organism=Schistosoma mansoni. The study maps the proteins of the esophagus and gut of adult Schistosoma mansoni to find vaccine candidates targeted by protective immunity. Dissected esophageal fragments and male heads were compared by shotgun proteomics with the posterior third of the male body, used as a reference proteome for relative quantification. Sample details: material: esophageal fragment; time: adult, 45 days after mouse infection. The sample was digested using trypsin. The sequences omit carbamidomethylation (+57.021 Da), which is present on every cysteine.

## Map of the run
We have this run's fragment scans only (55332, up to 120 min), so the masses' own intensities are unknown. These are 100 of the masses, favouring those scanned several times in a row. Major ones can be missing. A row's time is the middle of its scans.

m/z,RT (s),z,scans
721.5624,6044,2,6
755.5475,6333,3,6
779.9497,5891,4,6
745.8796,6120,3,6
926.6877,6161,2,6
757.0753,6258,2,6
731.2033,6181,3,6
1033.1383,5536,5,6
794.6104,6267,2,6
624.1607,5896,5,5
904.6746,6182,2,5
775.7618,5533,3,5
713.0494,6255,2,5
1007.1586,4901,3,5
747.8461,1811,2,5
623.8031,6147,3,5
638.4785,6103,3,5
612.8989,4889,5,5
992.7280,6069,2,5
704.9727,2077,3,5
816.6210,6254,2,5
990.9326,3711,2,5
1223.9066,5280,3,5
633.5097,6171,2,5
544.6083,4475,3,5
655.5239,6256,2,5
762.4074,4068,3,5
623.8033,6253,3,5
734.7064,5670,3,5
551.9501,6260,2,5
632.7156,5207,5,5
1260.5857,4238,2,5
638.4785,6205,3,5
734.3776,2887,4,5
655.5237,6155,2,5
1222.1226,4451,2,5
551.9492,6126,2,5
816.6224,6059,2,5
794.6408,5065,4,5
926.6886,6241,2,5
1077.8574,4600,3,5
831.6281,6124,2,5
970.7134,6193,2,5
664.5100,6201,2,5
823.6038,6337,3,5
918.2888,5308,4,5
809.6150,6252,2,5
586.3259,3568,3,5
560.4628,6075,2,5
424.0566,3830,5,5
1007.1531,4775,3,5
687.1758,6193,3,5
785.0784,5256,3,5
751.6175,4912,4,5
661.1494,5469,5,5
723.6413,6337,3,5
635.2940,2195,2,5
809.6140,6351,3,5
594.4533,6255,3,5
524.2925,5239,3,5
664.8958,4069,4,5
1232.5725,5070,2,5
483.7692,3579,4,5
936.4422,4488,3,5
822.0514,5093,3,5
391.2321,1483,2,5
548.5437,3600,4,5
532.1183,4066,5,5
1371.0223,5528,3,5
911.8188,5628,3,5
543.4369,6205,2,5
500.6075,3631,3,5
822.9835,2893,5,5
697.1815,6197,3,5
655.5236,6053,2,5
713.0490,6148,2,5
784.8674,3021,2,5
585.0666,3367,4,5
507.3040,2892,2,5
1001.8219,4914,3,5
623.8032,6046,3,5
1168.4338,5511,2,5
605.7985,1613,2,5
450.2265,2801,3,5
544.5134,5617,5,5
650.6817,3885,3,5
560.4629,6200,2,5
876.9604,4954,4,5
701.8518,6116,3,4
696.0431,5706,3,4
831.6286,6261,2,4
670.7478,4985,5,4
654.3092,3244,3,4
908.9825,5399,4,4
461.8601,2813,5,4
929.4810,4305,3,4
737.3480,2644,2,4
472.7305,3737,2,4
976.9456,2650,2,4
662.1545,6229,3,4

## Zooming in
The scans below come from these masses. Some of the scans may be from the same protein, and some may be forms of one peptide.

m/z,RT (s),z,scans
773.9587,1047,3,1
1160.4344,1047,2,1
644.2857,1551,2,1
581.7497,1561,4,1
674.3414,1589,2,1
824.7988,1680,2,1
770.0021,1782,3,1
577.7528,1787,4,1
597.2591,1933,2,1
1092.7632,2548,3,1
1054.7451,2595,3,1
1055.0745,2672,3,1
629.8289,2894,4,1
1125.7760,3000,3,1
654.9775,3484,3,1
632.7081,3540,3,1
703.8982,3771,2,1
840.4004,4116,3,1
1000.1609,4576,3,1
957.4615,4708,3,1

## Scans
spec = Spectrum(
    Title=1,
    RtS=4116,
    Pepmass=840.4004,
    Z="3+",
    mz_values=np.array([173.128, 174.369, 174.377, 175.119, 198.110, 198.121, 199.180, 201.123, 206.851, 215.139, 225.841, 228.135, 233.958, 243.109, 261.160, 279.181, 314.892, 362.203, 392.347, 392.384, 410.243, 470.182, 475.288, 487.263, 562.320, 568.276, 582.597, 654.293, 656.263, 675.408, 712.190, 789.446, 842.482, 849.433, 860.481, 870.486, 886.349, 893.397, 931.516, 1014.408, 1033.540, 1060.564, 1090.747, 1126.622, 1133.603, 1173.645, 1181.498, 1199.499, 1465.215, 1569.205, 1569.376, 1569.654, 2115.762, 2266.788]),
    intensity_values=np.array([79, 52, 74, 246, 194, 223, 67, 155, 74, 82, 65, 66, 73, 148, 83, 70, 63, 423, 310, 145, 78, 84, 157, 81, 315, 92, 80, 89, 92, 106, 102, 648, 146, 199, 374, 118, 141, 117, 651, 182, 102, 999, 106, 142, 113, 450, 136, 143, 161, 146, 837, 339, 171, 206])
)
Leading candidate: M(+15.99)AHNWTEAGNAFLEAANLSLSQK
Confidence: highly likely, 90%
Protein: Putative soluble NSF attachment protein (SNAP) (A0A3Q0KGK8)
Labelled peaks: 173.128 internal-LS-CO, 201.123 internal-LS, 228.135 internal-NL, 243.109 internal-AGN, 261.160 internal-FL, 362.203 y3, 470.182 b4, 475.288 y4, 562.320 y5, 656.263 b5, 675.408 y6, 789.446 y7, 842.482 y8-H2O, 860.481 y8, 886.349 b7, 893.397 b8-CH4SO, 931.516 y9, 1014.408 b9, 1060.564 y10, 1173.645 y11, 1181.498 b11-H2O, 1199.499 b11

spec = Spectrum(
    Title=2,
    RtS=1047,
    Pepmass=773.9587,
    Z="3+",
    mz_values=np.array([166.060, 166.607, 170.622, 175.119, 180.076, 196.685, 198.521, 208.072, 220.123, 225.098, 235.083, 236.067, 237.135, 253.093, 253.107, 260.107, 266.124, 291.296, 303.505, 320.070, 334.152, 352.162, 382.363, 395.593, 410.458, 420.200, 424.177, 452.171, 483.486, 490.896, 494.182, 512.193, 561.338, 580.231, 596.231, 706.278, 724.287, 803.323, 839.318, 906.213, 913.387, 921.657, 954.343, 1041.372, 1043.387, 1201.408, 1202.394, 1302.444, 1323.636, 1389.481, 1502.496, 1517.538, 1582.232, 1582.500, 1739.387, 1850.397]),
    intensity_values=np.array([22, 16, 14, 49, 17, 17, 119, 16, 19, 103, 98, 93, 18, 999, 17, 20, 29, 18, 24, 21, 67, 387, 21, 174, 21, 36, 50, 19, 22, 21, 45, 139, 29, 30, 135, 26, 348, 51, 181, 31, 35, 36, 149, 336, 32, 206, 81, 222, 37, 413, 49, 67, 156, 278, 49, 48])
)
Leading candidate: DHVCPGHQSTCSDDQTCCR
Confidence: almost certain, 99%
Protein: Putative granulin (A0A3Q0KSR3)
Labelled peaks: 175.119 y1, 225.098 a2, 235.083 b2-H2O, 237.135 internal-HV, 253.093 b2, 260.107 internal-VC, 266.124 internal-HQ, 334.152 b3-H2O, 352.162 b3, 420.200 internal-PGHQ, 452.171 internal-CPGH, 494.182 b4-H2O, 512.193 b4, 596.231 y4, 706.278 y5-H2O, 724.287 y5, 803.323 b7, 839.318 y6, 913.387 b8-H2O, 954.343 y7, 1041.372 y8, 1201.408 y9, 1302.444 y10, 1389.481 y11, 1517.538 y12

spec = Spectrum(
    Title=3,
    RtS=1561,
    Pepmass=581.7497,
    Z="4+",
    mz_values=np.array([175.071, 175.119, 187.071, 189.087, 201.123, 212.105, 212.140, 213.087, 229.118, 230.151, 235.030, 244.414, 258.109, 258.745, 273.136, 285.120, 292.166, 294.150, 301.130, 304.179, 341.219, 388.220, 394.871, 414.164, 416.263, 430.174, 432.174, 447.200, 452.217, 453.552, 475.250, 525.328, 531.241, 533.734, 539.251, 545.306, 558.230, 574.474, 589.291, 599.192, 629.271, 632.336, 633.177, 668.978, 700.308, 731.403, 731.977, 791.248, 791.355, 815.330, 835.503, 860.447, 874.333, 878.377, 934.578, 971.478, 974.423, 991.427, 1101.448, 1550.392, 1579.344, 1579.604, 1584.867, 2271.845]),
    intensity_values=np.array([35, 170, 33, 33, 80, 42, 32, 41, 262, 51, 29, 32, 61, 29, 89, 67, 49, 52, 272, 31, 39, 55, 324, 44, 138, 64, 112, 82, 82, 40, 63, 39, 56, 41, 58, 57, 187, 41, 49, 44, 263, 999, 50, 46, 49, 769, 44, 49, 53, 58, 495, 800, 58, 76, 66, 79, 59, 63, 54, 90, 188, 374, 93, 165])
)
Leading candidate: HYEQAADYYKGEESNSSAM(+15.99)K
Confidence: highly likely, 90%
Protein: Putative soluble NSF attachment protein (SNAP) (A0A3Q0KGK8)
Labelled peaks: 230.151 y2-CH4SO, 273.136 a2, 294.150 y2, 301.130 b2, 388.220 y4-CH4SO, 430.174 b3, 452.217 y4, 475.250 y5-CH4SO, 539.251 y5, 558.230 b4, 589.291 y6-CH4SO, 629.271 b5, 700.308 b6, 815.330 b7
Another precursor seems to contribute: SSQEVSELQR, charge 2, m/z 581.79; its peaks: 175.071 b2, 175.119 y1, 416.263 y3, 432.174 b4, 531.241 b5, 545.306 y4, 632.336 y5, 731.403 y6, 860.447 y7

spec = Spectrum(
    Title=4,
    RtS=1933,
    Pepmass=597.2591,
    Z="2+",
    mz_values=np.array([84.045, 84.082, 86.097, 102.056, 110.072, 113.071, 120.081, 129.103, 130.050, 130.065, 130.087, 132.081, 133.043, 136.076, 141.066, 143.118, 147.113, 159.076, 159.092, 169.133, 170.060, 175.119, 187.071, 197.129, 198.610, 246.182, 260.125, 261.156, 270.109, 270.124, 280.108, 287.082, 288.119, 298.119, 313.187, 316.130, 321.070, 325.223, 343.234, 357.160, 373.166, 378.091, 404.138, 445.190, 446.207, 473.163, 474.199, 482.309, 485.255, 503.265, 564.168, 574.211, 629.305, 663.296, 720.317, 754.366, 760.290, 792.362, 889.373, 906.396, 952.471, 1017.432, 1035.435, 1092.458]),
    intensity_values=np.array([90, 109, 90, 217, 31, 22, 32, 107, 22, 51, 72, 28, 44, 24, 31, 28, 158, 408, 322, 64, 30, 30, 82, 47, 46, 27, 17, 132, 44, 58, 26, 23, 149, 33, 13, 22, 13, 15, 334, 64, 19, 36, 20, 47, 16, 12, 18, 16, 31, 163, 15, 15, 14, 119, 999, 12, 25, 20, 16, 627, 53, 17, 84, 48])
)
Leading candidate: TGEWGCCPVK
Confidence: almost certain, 99%
Protein: Putative granulin (A0A3Q0KSR3)
Labelled peaks: 84.045 imm E-H2O, 84.082 imm K-NH3, 102.056 imm E, 129.103 y1-H2O, 130.087 y1-NH3, 133.043 imm C(cam), 141.066 b2-H2O, 147.113 y1, 159.076 b2, 159.092 imm W, 169.133 internal-PV-CO, 187.071 internal-GE, 197.129 internal-PV, 246.182 y2, 260.125 a3, 270.109 b3-H2O, 288.119 b3, 298.119 internal-EW-H2O, 316.130 internal-EW, 321.070 internal-CC, 325.223 y3-H2O, 343.234 y3, 357.160 internal-CPV, 378.091 internal-GCC, 404.138 internal-WGC, 445.190 y7-NH3^2+, 446.207 a4, 474.199 b4, 485.255 y4-H2O, 503.265 y4, 564.168 internal-WGCC, 663.296 y5, 720.317 y6, 889.373 y7-NH3, 906.396 y7, 1017.432 y8-H2O, 1035.435 y8, 1092.458 y9

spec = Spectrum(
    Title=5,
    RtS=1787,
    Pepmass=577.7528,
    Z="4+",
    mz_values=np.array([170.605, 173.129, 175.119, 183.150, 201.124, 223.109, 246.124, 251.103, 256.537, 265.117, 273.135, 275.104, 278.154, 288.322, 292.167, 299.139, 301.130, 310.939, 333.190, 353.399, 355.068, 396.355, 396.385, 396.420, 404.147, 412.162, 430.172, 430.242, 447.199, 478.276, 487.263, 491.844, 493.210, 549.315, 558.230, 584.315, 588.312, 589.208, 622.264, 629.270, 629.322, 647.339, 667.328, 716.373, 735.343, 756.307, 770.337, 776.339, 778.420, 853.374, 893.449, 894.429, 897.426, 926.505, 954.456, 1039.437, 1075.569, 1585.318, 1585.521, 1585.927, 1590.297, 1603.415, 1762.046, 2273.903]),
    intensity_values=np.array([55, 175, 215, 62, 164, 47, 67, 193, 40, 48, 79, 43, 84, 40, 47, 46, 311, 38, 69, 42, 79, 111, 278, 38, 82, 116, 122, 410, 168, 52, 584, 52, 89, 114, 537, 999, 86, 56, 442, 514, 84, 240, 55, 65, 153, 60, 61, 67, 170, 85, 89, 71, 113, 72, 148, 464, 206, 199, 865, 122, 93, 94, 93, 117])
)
Against scan 3, this peptide measures about 15.99 Da lighter. Shared peaks include that scan's b2, b3, b4 and b5. Moved by the same mass: that scan's y2 to 278.154.
Leading candidate: HYEQAADYYKGEESNSSAMK
Confidence: highly likely, 90%
Protein: Putative soluble NSF attachment protein (SNAP) (A0A3Q0KGK8)
Labelled peaks: 273.135 a2, 278.154 y2, 301.130 b2, 412.162 b3-H2O, 430.172 b3, 558.230 b4, 629.270 b5, 853.374 y8, 1039.437 y10
Another precursor seems to contribute: M(+15.99)DDTQAGFVR, charge 2, m/z 578.26; its peaks: 175.119 y1, 478.276 y4, 549.315 y5, 778.420 y7, 893.449 y8

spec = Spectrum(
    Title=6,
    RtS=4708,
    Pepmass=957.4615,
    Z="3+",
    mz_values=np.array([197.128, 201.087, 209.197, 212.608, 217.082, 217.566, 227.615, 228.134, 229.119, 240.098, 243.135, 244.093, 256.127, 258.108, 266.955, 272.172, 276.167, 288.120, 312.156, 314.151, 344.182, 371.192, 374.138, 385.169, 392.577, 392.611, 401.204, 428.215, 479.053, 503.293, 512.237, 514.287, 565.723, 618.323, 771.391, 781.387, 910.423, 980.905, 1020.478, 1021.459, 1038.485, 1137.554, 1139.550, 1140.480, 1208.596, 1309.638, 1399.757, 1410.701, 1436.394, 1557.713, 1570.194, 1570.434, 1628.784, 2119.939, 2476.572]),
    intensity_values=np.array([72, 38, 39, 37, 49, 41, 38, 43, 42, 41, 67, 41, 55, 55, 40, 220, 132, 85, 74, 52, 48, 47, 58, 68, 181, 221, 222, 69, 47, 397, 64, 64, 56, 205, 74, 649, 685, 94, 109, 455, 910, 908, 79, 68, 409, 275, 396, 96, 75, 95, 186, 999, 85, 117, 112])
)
Leading candidate: LSEALEQENVEAFTTAVQEYDNITR
Confidence: almost certain, 99%
Protein: Putative soluble NSF attachment protein (SNAP) (A0A3Q0KGK8)
Labelled peaks: 201.087 internal-EA, 217.082 internal-SE, 228.134 internal-VQ, 229.119 internal-VE, 240.098 internal-EQ-H2O, 243.135 internal-LE, 244.093 internal-EN, 258.108 internal-EQ, 276.167 y2, 288.120 internal-SEA, 312.156 b3-H2O, 371.192 internal-LEQ, 401.204 b4, 428.215 internal-AVQE, 503.293 y4, 514.287 b5, 618.323 y5, 771.391 b7, 781.387 y6, 910.423 y7, 1020.478 y8-H2O, 1021.459 y8-NH3, 1038.485 y8, 1137.554 y9, 1208.596 y10, 1309.638 y11, 1410.701 y12, 1628.784 y14

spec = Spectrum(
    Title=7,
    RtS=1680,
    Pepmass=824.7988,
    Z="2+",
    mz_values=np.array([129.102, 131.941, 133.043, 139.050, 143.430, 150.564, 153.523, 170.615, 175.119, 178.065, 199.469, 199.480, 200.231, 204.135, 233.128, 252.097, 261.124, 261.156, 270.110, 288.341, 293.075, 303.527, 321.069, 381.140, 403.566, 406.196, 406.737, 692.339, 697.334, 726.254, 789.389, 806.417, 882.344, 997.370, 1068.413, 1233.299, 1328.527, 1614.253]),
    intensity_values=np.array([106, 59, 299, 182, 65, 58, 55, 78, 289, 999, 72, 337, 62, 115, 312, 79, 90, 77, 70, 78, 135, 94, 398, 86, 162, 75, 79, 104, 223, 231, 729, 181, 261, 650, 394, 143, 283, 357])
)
Leading candidate: CCPYAN(+0.98)GVCCSDGK
Confidence: almost certain, 99%
Protein: Putative granulin (A0A3Q0KSR3)
Labelled peaks: 129.102 y1-H2O, 133.043 a1, 204.135 y2, 293.075 a2, 321.069 b2, 406.196 y4, 726.254 y6, 882.344 y8, 997.370 y9, 1068.413 y10, 1328.527 y12

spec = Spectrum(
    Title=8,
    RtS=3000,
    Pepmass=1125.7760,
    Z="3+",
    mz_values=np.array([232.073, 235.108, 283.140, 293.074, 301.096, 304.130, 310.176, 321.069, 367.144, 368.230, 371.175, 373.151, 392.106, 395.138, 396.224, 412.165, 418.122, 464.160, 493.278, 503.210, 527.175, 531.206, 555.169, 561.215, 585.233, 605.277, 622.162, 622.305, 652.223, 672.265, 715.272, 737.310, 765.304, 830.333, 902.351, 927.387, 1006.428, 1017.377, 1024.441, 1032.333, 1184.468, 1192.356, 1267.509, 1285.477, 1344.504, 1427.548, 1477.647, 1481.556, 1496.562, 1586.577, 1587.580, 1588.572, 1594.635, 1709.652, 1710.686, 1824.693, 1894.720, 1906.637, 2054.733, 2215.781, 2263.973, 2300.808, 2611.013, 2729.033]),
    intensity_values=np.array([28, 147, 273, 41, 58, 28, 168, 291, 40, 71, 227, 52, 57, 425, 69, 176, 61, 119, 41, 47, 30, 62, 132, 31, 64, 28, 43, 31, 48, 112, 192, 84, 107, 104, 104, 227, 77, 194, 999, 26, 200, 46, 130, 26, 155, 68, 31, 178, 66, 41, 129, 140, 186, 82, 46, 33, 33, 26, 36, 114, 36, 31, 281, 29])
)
Leading candidate: YACCPIPNAICCADDIHCCPPGTSCDYK
Confidence: almost certain, 99%
Protein: Putative granulin (A0A3Q0KSR3)
Labelled peaks: 232.073 internal-AC, 235.108 b2, 283.140 internal-PNA, 293.074 internal-CC-CO, 310.176 y2, 321.069 internal-CC, 367.144 a3, 371.175 internal-CPI, 392.106 internal-ACC, 395.138 b3, 396.224 internal-IPNA, 412.165 internal-CPPG, 418.122 internal-CCP, 493.278 internal-PIPNA, 527.175 a4, 531.206 internal-CCPI, 555.169 b4, 585.233 y4, 652.223 b5, 672.265 y5, 737.310 a6, 765.304 b6, 830.333 y7, 927.387 y8, 1006.428 y9-H2O, 1024.441 y9, 1184.468 y10, 1344.504 y11, 1481.556 y12, 1594.635 y13, 1824.693 y15, 2215.781 y18, 2611.013 y22

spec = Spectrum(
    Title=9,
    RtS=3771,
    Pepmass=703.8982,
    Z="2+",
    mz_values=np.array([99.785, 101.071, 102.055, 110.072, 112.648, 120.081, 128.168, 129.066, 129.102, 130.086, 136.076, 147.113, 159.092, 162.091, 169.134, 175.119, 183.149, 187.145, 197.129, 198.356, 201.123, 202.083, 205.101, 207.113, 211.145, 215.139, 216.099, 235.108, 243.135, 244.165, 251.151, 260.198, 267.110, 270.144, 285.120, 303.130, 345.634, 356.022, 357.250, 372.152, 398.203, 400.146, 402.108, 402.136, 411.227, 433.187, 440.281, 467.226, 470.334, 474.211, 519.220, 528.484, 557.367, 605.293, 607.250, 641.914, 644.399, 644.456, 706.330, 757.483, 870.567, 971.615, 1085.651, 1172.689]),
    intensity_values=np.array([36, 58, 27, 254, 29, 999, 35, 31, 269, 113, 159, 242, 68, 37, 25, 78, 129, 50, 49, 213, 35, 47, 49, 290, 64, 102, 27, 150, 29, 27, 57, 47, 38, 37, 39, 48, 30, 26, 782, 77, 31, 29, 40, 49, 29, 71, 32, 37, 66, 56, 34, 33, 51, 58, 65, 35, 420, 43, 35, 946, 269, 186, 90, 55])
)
Leading candidate: FSSNTILSSLPIK
Confidence: almost certain, 99%
Protein: Putative granulin (A0A3Q0KSR3)
Labelled peaks: 120.081 imm F, 129.102 y1-H2O, 130.086 y1-NH3, 147.113 y1, 183.149 internal-LP-CO, 187.145 internal-TI-CO, 197.129 internal-TI-H2O, 201.123 internal-LS, 202.083 internal-SN, 207.113 a2, 211.145 internal-LP, 215.139 internal-TI, 216.099 internal-NT, 235.108 b2, 260.198 y2, 285.120 internal-SNT-H2O, 303.130 internal-SNT, 357.250 y3, 470.334 y4, 519.220 b5-H2O, 557.367 y5, 644.399 y6, 757.483 y7, 870.567 y8, 971.615 y9, 1085.651 y10, 1172.689 y11

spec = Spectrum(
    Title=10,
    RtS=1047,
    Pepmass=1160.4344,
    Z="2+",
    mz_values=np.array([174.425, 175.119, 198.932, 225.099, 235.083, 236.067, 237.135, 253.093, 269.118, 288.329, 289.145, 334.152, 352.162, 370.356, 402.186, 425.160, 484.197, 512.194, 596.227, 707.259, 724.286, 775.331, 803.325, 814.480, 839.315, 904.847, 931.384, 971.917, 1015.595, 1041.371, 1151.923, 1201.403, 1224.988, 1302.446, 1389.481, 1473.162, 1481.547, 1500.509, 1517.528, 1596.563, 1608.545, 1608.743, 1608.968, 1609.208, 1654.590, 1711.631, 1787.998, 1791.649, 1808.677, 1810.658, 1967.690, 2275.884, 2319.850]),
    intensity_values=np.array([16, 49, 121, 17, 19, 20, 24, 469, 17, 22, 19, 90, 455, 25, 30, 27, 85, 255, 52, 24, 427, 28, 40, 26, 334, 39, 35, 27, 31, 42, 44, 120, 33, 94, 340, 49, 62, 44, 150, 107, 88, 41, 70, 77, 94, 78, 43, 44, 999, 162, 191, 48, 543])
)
The same neutral mass as scan 2, at another charge and at about the same time. The peaks in common include that scan's y4, y5, y6, y8, y9, y10, y11 and y12.
Leading candidate: DHVCPGHQSTCSDDQTCCR
Confidence: almost certain, 99%
Protein: Putative granulin (A0A3Q0KSR3)
Labelled peaks: 175.119 y1, 225.099 a2, 235.083 b2-H2O, 237.135 internal-HV, 253.093 b2, 334.152 b3-H2O, 352.162 b3, 484.197 a4, 512.194 b4, 596.227 y4, 707.259 y5-NH3, 724.286 y5, 775.331 a7, 803.325 b7, 839.315 y6, 904.847 y15^2+, 931.384 b8, 1041.371 y8, 1151.923 precursor-NH3^2+, 1201.403 y9, 1302.446 y10, 1389.481 y11, 1481.547 b13, 1500.509 y12-NH3, 1517.528 y12, 1596.563 b14, 1654.590 y13, 1711.631 y14, 1791.649 y15-NH3, 1808.677 y15, 1967.690 b17-H2O, 2319.850 precursor

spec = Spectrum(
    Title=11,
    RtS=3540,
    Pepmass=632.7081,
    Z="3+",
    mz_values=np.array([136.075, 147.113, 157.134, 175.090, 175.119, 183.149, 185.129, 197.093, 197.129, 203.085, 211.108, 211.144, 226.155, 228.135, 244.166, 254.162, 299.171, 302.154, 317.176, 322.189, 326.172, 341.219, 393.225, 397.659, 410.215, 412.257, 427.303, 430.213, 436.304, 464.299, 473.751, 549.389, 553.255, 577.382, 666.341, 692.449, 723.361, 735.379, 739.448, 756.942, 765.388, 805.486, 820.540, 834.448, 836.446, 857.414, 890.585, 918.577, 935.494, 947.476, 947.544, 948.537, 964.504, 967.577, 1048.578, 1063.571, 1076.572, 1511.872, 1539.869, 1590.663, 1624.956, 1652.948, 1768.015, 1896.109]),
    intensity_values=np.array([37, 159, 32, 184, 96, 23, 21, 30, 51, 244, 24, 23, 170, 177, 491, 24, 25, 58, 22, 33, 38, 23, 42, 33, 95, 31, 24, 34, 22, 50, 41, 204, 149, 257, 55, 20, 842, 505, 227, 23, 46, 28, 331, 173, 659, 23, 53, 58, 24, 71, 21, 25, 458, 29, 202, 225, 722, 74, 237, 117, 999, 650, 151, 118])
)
Leading candidate: VN(-17.03)GRPLDVLEPRPLLPK
Confidence: more likely than not, 70%
Protein: Small ribosomal subunit protein uS9 (C4QU02), if the peptide is right
Labelled peaks: 147.113 y1, 197.093 b2, 226.155 y2-H2O, 244.166 y2, 326.172 internal-PLD, 410.215 b4, 464.299 internal-PRPL, 577.382 internal-PRPLL, 735.379 b7, 820.540 y7, 834.448 b8, 1048.578 a10, 1076.572 b10, 1511.872 a14, 1539.869 b14, 1624.956 a15, 1652.948 b15, 1896.109 precursor

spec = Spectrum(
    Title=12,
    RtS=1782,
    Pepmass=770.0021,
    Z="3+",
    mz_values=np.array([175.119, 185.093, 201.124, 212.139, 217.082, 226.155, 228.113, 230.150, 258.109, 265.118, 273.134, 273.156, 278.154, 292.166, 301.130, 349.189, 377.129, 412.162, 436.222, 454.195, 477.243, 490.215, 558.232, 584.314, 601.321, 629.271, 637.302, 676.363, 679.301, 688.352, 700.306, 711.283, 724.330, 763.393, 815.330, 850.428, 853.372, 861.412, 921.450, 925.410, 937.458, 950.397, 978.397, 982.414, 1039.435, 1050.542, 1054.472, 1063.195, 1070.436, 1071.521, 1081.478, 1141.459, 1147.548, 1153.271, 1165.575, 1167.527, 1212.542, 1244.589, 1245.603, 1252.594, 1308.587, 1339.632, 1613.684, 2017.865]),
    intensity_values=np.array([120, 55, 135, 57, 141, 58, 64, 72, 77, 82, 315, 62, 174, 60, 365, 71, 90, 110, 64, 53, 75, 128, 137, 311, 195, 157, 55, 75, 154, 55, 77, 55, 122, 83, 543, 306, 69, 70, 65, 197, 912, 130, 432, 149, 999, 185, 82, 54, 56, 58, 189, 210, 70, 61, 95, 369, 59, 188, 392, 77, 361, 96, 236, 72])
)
Same neutral mass as scan 5, in a different charge state and at about the same time. The peaks in common include that scan's b2, b4, b5, y2, y8 and y10.
Leading candidate: HYEQAADYYKGEESNSSAMK
Confidence: almost certain, 99%
Protein: Putative soluble NSF attachment protein (SNAP) (A0A3Q0KGK8)
Labelled peaks: 217.082 internal-ES, 258.109 internal-EQ, 273.134 a2, 278.154 y2, 292.166 internal-YK, 301.130 b2, 349.189 y3, 412.162 b3-H2O, 436.222 y4, 558.232 b4, 629.271 b5, 637.302 y6, 700.306 b6, 724.330 y7, 815.330 b7, 853.372 y8, 950.397 a8, 978.397 b8, 982.414 y9, 1039.435 y10, 1141.459 b9, 1167.527 y11

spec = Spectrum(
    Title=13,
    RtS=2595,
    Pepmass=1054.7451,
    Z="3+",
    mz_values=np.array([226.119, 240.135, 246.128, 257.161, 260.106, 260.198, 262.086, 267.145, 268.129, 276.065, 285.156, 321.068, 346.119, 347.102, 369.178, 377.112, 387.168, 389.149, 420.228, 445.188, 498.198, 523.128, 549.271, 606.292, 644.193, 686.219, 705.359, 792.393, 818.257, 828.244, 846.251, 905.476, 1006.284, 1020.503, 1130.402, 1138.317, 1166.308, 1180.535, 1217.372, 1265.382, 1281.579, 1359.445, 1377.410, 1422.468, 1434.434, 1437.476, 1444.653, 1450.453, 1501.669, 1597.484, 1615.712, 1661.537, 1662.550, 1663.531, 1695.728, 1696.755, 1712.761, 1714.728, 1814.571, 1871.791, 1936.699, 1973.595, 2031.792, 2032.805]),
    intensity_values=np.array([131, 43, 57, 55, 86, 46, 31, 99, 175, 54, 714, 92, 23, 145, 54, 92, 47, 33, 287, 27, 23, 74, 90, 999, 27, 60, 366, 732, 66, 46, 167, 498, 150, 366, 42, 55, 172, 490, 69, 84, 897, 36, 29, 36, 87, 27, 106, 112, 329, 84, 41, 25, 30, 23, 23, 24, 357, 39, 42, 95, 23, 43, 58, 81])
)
Leading candidate: NAVCCSDGEHCCPNGYTCDLSVGECIK
Confidence: almost certain, 99%
Protein: Putative granulin (A0A3Q0KSR3)
Labelled peaks: 257.161 a3, 260.106 internal-VC, 260.198 y2, 262.086 internal-TC, 267.145 b3-H2O, 268.129 b3-NH3, 276.065 internal-CD, 285.156 b3, 321.068 internal-CC, 347.102 internal-GEC, 377.112 internal-TCD, 389.149 internal-CDL, 420.228 y3, 445.188 b4, 523.128 internal-CCSD, 549.271 y4, 606.292 y5, 705.359 y6, 792.393 y7, 905.476 y8, 1020.503 y9, 1130.402 b10, 1180.535 y10, 1281.579 y11, 1422.468 a12, 1444.653 y12, 1450.453 b12, 1501.669 y13, 1615.712 y14, 1695.728 y15-NH3, 1712.761 y15

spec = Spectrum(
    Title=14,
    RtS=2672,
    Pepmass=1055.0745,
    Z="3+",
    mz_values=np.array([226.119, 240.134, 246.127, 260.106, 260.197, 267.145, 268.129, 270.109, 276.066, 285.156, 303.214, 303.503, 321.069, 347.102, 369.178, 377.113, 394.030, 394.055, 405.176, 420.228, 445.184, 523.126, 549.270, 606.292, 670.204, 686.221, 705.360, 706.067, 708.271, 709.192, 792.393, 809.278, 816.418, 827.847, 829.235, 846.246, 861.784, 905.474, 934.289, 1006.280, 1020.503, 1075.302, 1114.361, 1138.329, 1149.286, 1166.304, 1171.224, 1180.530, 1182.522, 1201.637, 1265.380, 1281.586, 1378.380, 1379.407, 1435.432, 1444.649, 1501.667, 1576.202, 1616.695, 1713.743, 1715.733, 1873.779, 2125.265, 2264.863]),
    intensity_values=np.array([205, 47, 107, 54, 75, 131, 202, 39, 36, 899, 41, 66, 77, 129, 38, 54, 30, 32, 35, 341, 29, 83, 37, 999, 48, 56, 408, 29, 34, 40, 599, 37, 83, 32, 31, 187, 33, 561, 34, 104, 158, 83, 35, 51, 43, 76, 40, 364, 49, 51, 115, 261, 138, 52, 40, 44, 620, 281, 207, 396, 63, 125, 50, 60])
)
Relative to scan 13, the neutral mass is about 0.99 Da heavier. Shared peaks include scan 13's y6, y7, y8, y9, y10, y11, y12 and y13. Shifted by that mass: scan 13's y14 to 1616.695, y15 to 1713.743.
Leading candidate: NAVCCSDGEHCCPN(+0.98)GYTCDLSVGECIK
Confidence: almost certain, 99%
Protein: Putative granulin (A0A3Q0KSR3)
Labelled peaks: 260.106 internal-VC, 260.197 y2, 267.145 b3-H2O, 268.129 b3-NH3, 270.109 internal-PN(+0.98)G, 276.066 internal-CD, 285.156 b3, 321.069 internal-CC, 347.102 internal-GEC, 377.113 internal-TCD, 420.228 y3, 445.184 b4, 523.126 internal-CCSD, 549.270 y4, 606.292 y5, 705.360 y6, 792.393 y7, 905.474 y8, 1020.503 y9, 1180.530 y10, 1281.586 y11, 1444.649 y12, 1501.667 y13, 1616.695 y14, 1713.743 y15, 1873.779 y16

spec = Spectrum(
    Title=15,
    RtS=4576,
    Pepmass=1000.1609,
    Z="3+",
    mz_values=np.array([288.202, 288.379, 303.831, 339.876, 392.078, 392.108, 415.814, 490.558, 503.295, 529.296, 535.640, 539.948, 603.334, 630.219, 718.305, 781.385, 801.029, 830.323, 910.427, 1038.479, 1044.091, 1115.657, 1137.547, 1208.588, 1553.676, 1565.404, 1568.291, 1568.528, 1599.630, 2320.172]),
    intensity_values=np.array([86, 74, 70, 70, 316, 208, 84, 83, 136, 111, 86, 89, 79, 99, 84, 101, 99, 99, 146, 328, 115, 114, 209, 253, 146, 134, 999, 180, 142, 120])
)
Compared with scan 6, this peptide measures about 128.10 Da heavier. Shared peaks include that scan's y4, y6, y7, y8, y9 and y10. Moved by the same mass: that scan's b4 to 529.296 (b5 here).
Leading candidate: KLSEALEQENVEAFTTAVQEYDNITR
Confidence: highly likely, 90%
Protein: Putative soluble NSF attachment protein (SNAP) (A0A3Q0KGK8)
Labelled peaks: 503.295 y4, 529.296 b5, 781.385 y6, 910.427 y7, 1038.479 y8, 1137.547 y9, 1208.588 y10

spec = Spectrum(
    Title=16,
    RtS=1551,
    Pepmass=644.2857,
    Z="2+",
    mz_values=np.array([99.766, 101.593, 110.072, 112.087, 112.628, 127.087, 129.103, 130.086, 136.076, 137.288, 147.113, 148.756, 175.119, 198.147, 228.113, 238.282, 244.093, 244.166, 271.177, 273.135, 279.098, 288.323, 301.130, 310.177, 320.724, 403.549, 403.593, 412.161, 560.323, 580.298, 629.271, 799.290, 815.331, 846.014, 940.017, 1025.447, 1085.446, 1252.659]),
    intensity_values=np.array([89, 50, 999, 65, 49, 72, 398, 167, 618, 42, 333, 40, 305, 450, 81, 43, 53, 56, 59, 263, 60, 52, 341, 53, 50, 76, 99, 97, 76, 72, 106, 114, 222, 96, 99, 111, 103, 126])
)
Compared with scan 12, this peptide measures about 1020.43 Da lighter. The peaks in common include scan 12's b2, b5 and b7.
Leading candidate: HYEQAADYYK
Confidence: almost certain, 99%
Protein: Putative soluble NSF attachment protein (SNAP) (A0A3Q0KGK8)
Labelled peaks: 110.072 imm H, 129.103 y1-H2O, 130.086 y1-NH3, 136.076 imm Y, 147.113 y1, 273.135 a2, 279.098 internal-DY, 301.130 b2, 310.177 y2, 412.161 b3-H2O, 629.271 b5, 815.331 b7

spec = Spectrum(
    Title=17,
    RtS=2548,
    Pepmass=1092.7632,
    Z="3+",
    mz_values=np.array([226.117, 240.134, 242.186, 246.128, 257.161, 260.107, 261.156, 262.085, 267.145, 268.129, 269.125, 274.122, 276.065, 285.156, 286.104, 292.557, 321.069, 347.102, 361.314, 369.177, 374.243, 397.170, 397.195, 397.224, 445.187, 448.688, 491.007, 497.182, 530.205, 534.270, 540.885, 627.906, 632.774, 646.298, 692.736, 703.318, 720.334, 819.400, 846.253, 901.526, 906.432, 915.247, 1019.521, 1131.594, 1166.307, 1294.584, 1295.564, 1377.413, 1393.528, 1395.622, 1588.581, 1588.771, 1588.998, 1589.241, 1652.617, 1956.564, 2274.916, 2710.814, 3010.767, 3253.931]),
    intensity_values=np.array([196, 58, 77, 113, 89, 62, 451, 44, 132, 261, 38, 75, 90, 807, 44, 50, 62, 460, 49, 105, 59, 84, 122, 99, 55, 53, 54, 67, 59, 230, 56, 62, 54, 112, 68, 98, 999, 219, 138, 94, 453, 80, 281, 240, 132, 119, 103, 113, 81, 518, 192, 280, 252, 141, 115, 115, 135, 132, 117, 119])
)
Compared with scan 13, the neutral mass is about 114.05 Da heavier. Recurring here: scan 13's b3 and b4. Moved by the same mass: that scan's y2 to 374.243 (y3 here), y3 to 534.270 (y4 here), y5 to 720.334 (y6 here), y6 to 819.400 (y7 here), y7 to 906.432 (y8 here).
Leading candidate: NAVCCSDGEHCCPNGYTCDLSVGECIKN
Confidence: highly likely, 90%
Protein: Putative granulin (A0A3Q0KSR3)
Labelled peaks: 242.186 internal-IK, 246.128 internal-CI-CO, 257.161 a3, 260.107 internal-VC, 261.156 y2, 262.085 internal-TC, 267.145 b3-H2O, 268.129 b3-NH3, 269.125 internal-PNG, 274.122 internal-CI, 276.065 internal-CD, 285.156 b3, 321.069 internal-CC, 347.102 internal-GEC, 374.243 y3, 445.187 b4, 534.270 y4, 720.334 y6, 819.400 y7, 906.432 y8, 1019.521 y9, 1294.584 y11, 1395.622 y12

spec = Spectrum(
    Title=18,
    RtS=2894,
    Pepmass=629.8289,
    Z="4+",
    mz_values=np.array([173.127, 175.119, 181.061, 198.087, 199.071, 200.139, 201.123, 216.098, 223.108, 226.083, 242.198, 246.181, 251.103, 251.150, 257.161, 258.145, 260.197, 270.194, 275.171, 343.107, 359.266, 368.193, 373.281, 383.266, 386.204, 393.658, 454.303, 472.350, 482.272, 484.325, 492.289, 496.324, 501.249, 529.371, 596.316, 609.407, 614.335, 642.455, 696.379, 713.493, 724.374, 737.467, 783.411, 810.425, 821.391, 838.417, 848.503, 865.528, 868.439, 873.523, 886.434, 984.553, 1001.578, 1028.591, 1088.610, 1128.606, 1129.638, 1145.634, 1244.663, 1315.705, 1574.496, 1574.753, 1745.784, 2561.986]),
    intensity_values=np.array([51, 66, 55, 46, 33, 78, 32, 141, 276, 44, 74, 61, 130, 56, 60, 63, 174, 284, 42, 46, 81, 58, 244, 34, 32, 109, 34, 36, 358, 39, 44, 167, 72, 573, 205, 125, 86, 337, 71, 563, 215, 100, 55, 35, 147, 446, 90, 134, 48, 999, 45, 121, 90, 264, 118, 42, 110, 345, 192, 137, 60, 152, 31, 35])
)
Leading candidate: RLPDNQNISYADTYQQLHLVK
Confidence: almost certain, 99%
Protein: Late endosomal/lysosomal adaptor and MAPK and MTOR activator 4 (G4V5W4)
Labelled peaks: 175.119 b3-H2O^2+, 242.198 a2, 246.181 y2, 270.194 b2, 359.266 y3, 482.272 b4, 496.324 y4, 596.316 b5, 609.407 y5, 696.379 a6, 724.374 b6, 737.467 y6, 810.425 a7, 821.391 b7-NH3, 838.417 b7, 848.503 y7-NH3, 865.528 y7, 1028.591 y8, 1129.638 y9, 1244.663 y10, 1315.705 y11

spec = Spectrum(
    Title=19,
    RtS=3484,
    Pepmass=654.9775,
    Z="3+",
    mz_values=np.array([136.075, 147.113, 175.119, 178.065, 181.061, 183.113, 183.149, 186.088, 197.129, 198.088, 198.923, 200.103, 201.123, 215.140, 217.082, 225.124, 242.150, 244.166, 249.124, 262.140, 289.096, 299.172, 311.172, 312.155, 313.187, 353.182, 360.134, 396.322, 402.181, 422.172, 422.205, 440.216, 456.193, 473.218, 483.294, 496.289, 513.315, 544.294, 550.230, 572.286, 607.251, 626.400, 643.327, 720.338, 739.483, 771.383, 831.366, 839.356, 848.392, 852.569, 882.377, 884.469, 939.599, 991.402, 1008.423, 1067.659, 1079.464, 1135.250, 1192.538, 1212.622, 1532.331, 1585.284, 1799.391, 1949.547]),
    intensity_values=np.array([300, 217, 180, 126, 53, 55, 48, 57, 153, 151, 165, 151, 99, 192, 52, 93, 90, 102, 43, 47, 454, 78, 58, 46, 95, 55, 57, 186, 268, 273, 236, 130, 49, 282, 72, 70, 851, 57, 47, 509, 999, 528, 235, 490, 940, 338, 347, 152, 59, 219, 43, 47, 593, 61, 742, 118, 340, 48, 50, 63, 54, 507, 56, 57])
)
Leading candidate: CQLAVAQLACQLGQCDK
Confidence: almost certain, 99%
Protein: Putative soluble NSF attachment protein (SNAP) (A0A3Q0KGK8)
Labelled peaks: 147.113 y1, 186.088 internal-GQ, 200.103 internal-AQ, 242.150 internal-QL, 262.140 y2, 289.096 b2, 299.172 internal-VAQ, 313.187 internal-QLA, 360.134 internal-ACQ, 402.181 b3, 422.172 y3, 456.193 b4-NH3, 473.218 b4, 544.294 a5, 550.230 y4, 572.286 b5, 607.251 y5, 643.327 b6, 720.338 y6, 771.383 b7, 831.366 y7-NH3, 848.392 y7, 884.469 b8, 991.402 y8-NH3, 1008.423 y8, 1079.464 y9, 1192.538 y10

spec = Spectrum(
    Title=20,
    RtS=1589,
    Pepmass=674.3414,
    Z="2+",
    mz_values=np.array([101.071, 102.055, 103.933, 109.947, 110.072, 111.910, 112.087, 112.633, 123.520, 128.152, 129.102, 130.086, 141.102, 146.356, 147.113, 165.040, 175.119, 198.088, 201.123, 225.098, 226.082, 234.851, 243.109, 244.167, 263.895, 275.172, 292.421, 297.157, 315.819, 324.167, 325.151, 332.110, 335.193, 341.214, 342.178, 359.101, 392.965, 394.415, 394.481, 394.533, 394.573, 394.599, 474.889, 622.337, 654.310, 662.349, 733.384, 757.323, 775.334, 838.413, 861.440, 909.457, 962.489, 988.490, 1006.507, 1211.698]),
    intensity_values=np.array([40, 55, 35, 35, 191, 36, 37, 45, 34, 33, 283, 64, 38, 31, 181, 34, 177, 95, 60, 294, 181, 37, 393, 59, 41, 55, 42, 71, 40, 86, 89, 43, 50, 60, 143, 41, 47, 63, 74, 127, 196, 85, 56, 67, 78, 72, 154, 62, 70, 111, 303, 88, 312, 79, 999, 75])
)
Leading candidate: QNVPATDSSITSK
Confidence: almost certain, 99%
Protein: Putative cullin-2 (Cul-2) (A0A3Q0KI58)
Labelled peaks: 101.071 a1, 129.102 y1-H2O, 130.086 y1-NH3, 147.113 y1, 201.123 internal-SI, 225.098 b2-H2O, 226.082 b2-NH3, 243.109 b2, 324.167 b3-H2O, 325.151 b3-NH3, 335.193 y3, 342.178 b3, 622.337 y6, 838.413 y8, 909.457 y9, 988.490 y10-H2O, 1006.507 y10

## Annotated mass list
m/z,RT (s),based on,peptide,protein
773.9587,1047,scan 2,DHVCPGHQSTCSDDQTCCR,Putative granulin (A0A3Q0KSR3)
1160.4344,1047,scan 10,DHVCPGHQSTCSDDQTCCR,Putative granulin (A0A3Q0KSR3)
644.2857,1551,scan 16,HYEQAADYYK,Putative soluble NSF attachment protein (SNAP) (A0A3Q0KGK8)
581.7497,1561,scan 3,HYEQAADYYKGEESNSSAM(+15.99)K,Putative soluble NSF attachment protein (SNAP) (A0A3Q0KGK8)
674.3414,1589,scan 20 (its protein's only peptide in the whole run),QNVPATDSSITSK,Putative cullin-2 (Cul-2) (A0A3Q0KI58) (rests on one peptide)
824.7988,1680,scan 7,CCPYAN(+0.98)GVCCSDGK,Putative granulin (A0A3Q0KSR3)
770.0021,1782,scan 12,HYEQAADYYKGEESNSSAMK,Putative soluble NSF attachment protein (SNAP) (A0A3Q0KGK8)
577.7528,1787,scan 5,HYEQAADYYKGEESNSSAMK,Putative soluble NSF attachment protein (SNAP) (A0A3Q0KGK8)
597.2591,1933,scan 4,TGEWGCCPVK,Putative granulin (A0A3Q0KSR3)
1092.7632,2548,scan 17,NAVCCSDGEHCCPNGYTCDLSVGECIKN,Putative granulin (A0A3Q0KSR3)
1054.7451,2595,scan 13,NAVCCSDGEHCCPNGYTCDLSVGECIK,Putative granulin (A0A3Q0KSR3)
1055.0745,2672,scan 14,NAVCCSDGEHCCPN(+0.98)GYTCDLSVGECIK,Putative granulin (A0A3Q0KSR3)
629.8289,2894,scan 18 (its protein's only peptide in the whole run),RLPDNQNISYADTYQQLHLVK,Late endosomal/lysosomal adaptor and MAPK and MTOR activator 4 (G4V5W4) (rests on one peptide)
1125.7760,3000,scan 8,YACCPIPNAICCADDIHCCPPGTSCDYK,Putative granulin (A0A3Q0KSR3)
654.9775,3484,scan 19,CQLAVAQLACQLGQCDK,Putative soluble NSF attachment protein (SNAP) (A0A3Q0KGK8)
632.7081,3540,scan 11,VN(-17.03)GRPLDVLEPRPLLPK (uncertain),"Small ribosomal subunit protein uS9 (C4QU02), if the peptide is right"
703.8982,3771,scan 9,FSSNTILSSLPIK,Putative granulin (A0A3Q0KSR3)
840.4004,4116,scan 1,M(+15.99)AHNWTEAGNAFLEAANLSLSQK,Putative soluble NSF attachment protein (SNAP) (A0A3Q0KGK8)
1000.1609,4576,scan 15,KLSEALEQENVEAFTTAVQEYDNITR,Putative soluble NSF attachment protein (SNAP) (A0A3Q0KGK8)
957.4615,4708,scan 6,LSEALEQENVEAFTTAVQEYDNITR,Putative soluble NSF attachment protein (SNAP) (A0A3Q0KGK8)

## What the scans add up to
- Scans 1, 3, 5, 6, 12, 15, 16 and 19: 6 peptides of Putative soluble NSF attachment protein (SNAP) (A0A3Q0KGK8). These scans cover residues 49-71, 139-175 and 245-270 of its 293 residues.
- Scans 2, 4, 7, 8, 9, 10, 13, 14 and 17: 7 peptides of Putative granulin (A0A3Q0KSR3). These scans cover residues 40-53, 315-352, 362-374, 576-603 and 637-655 of its 920 residues.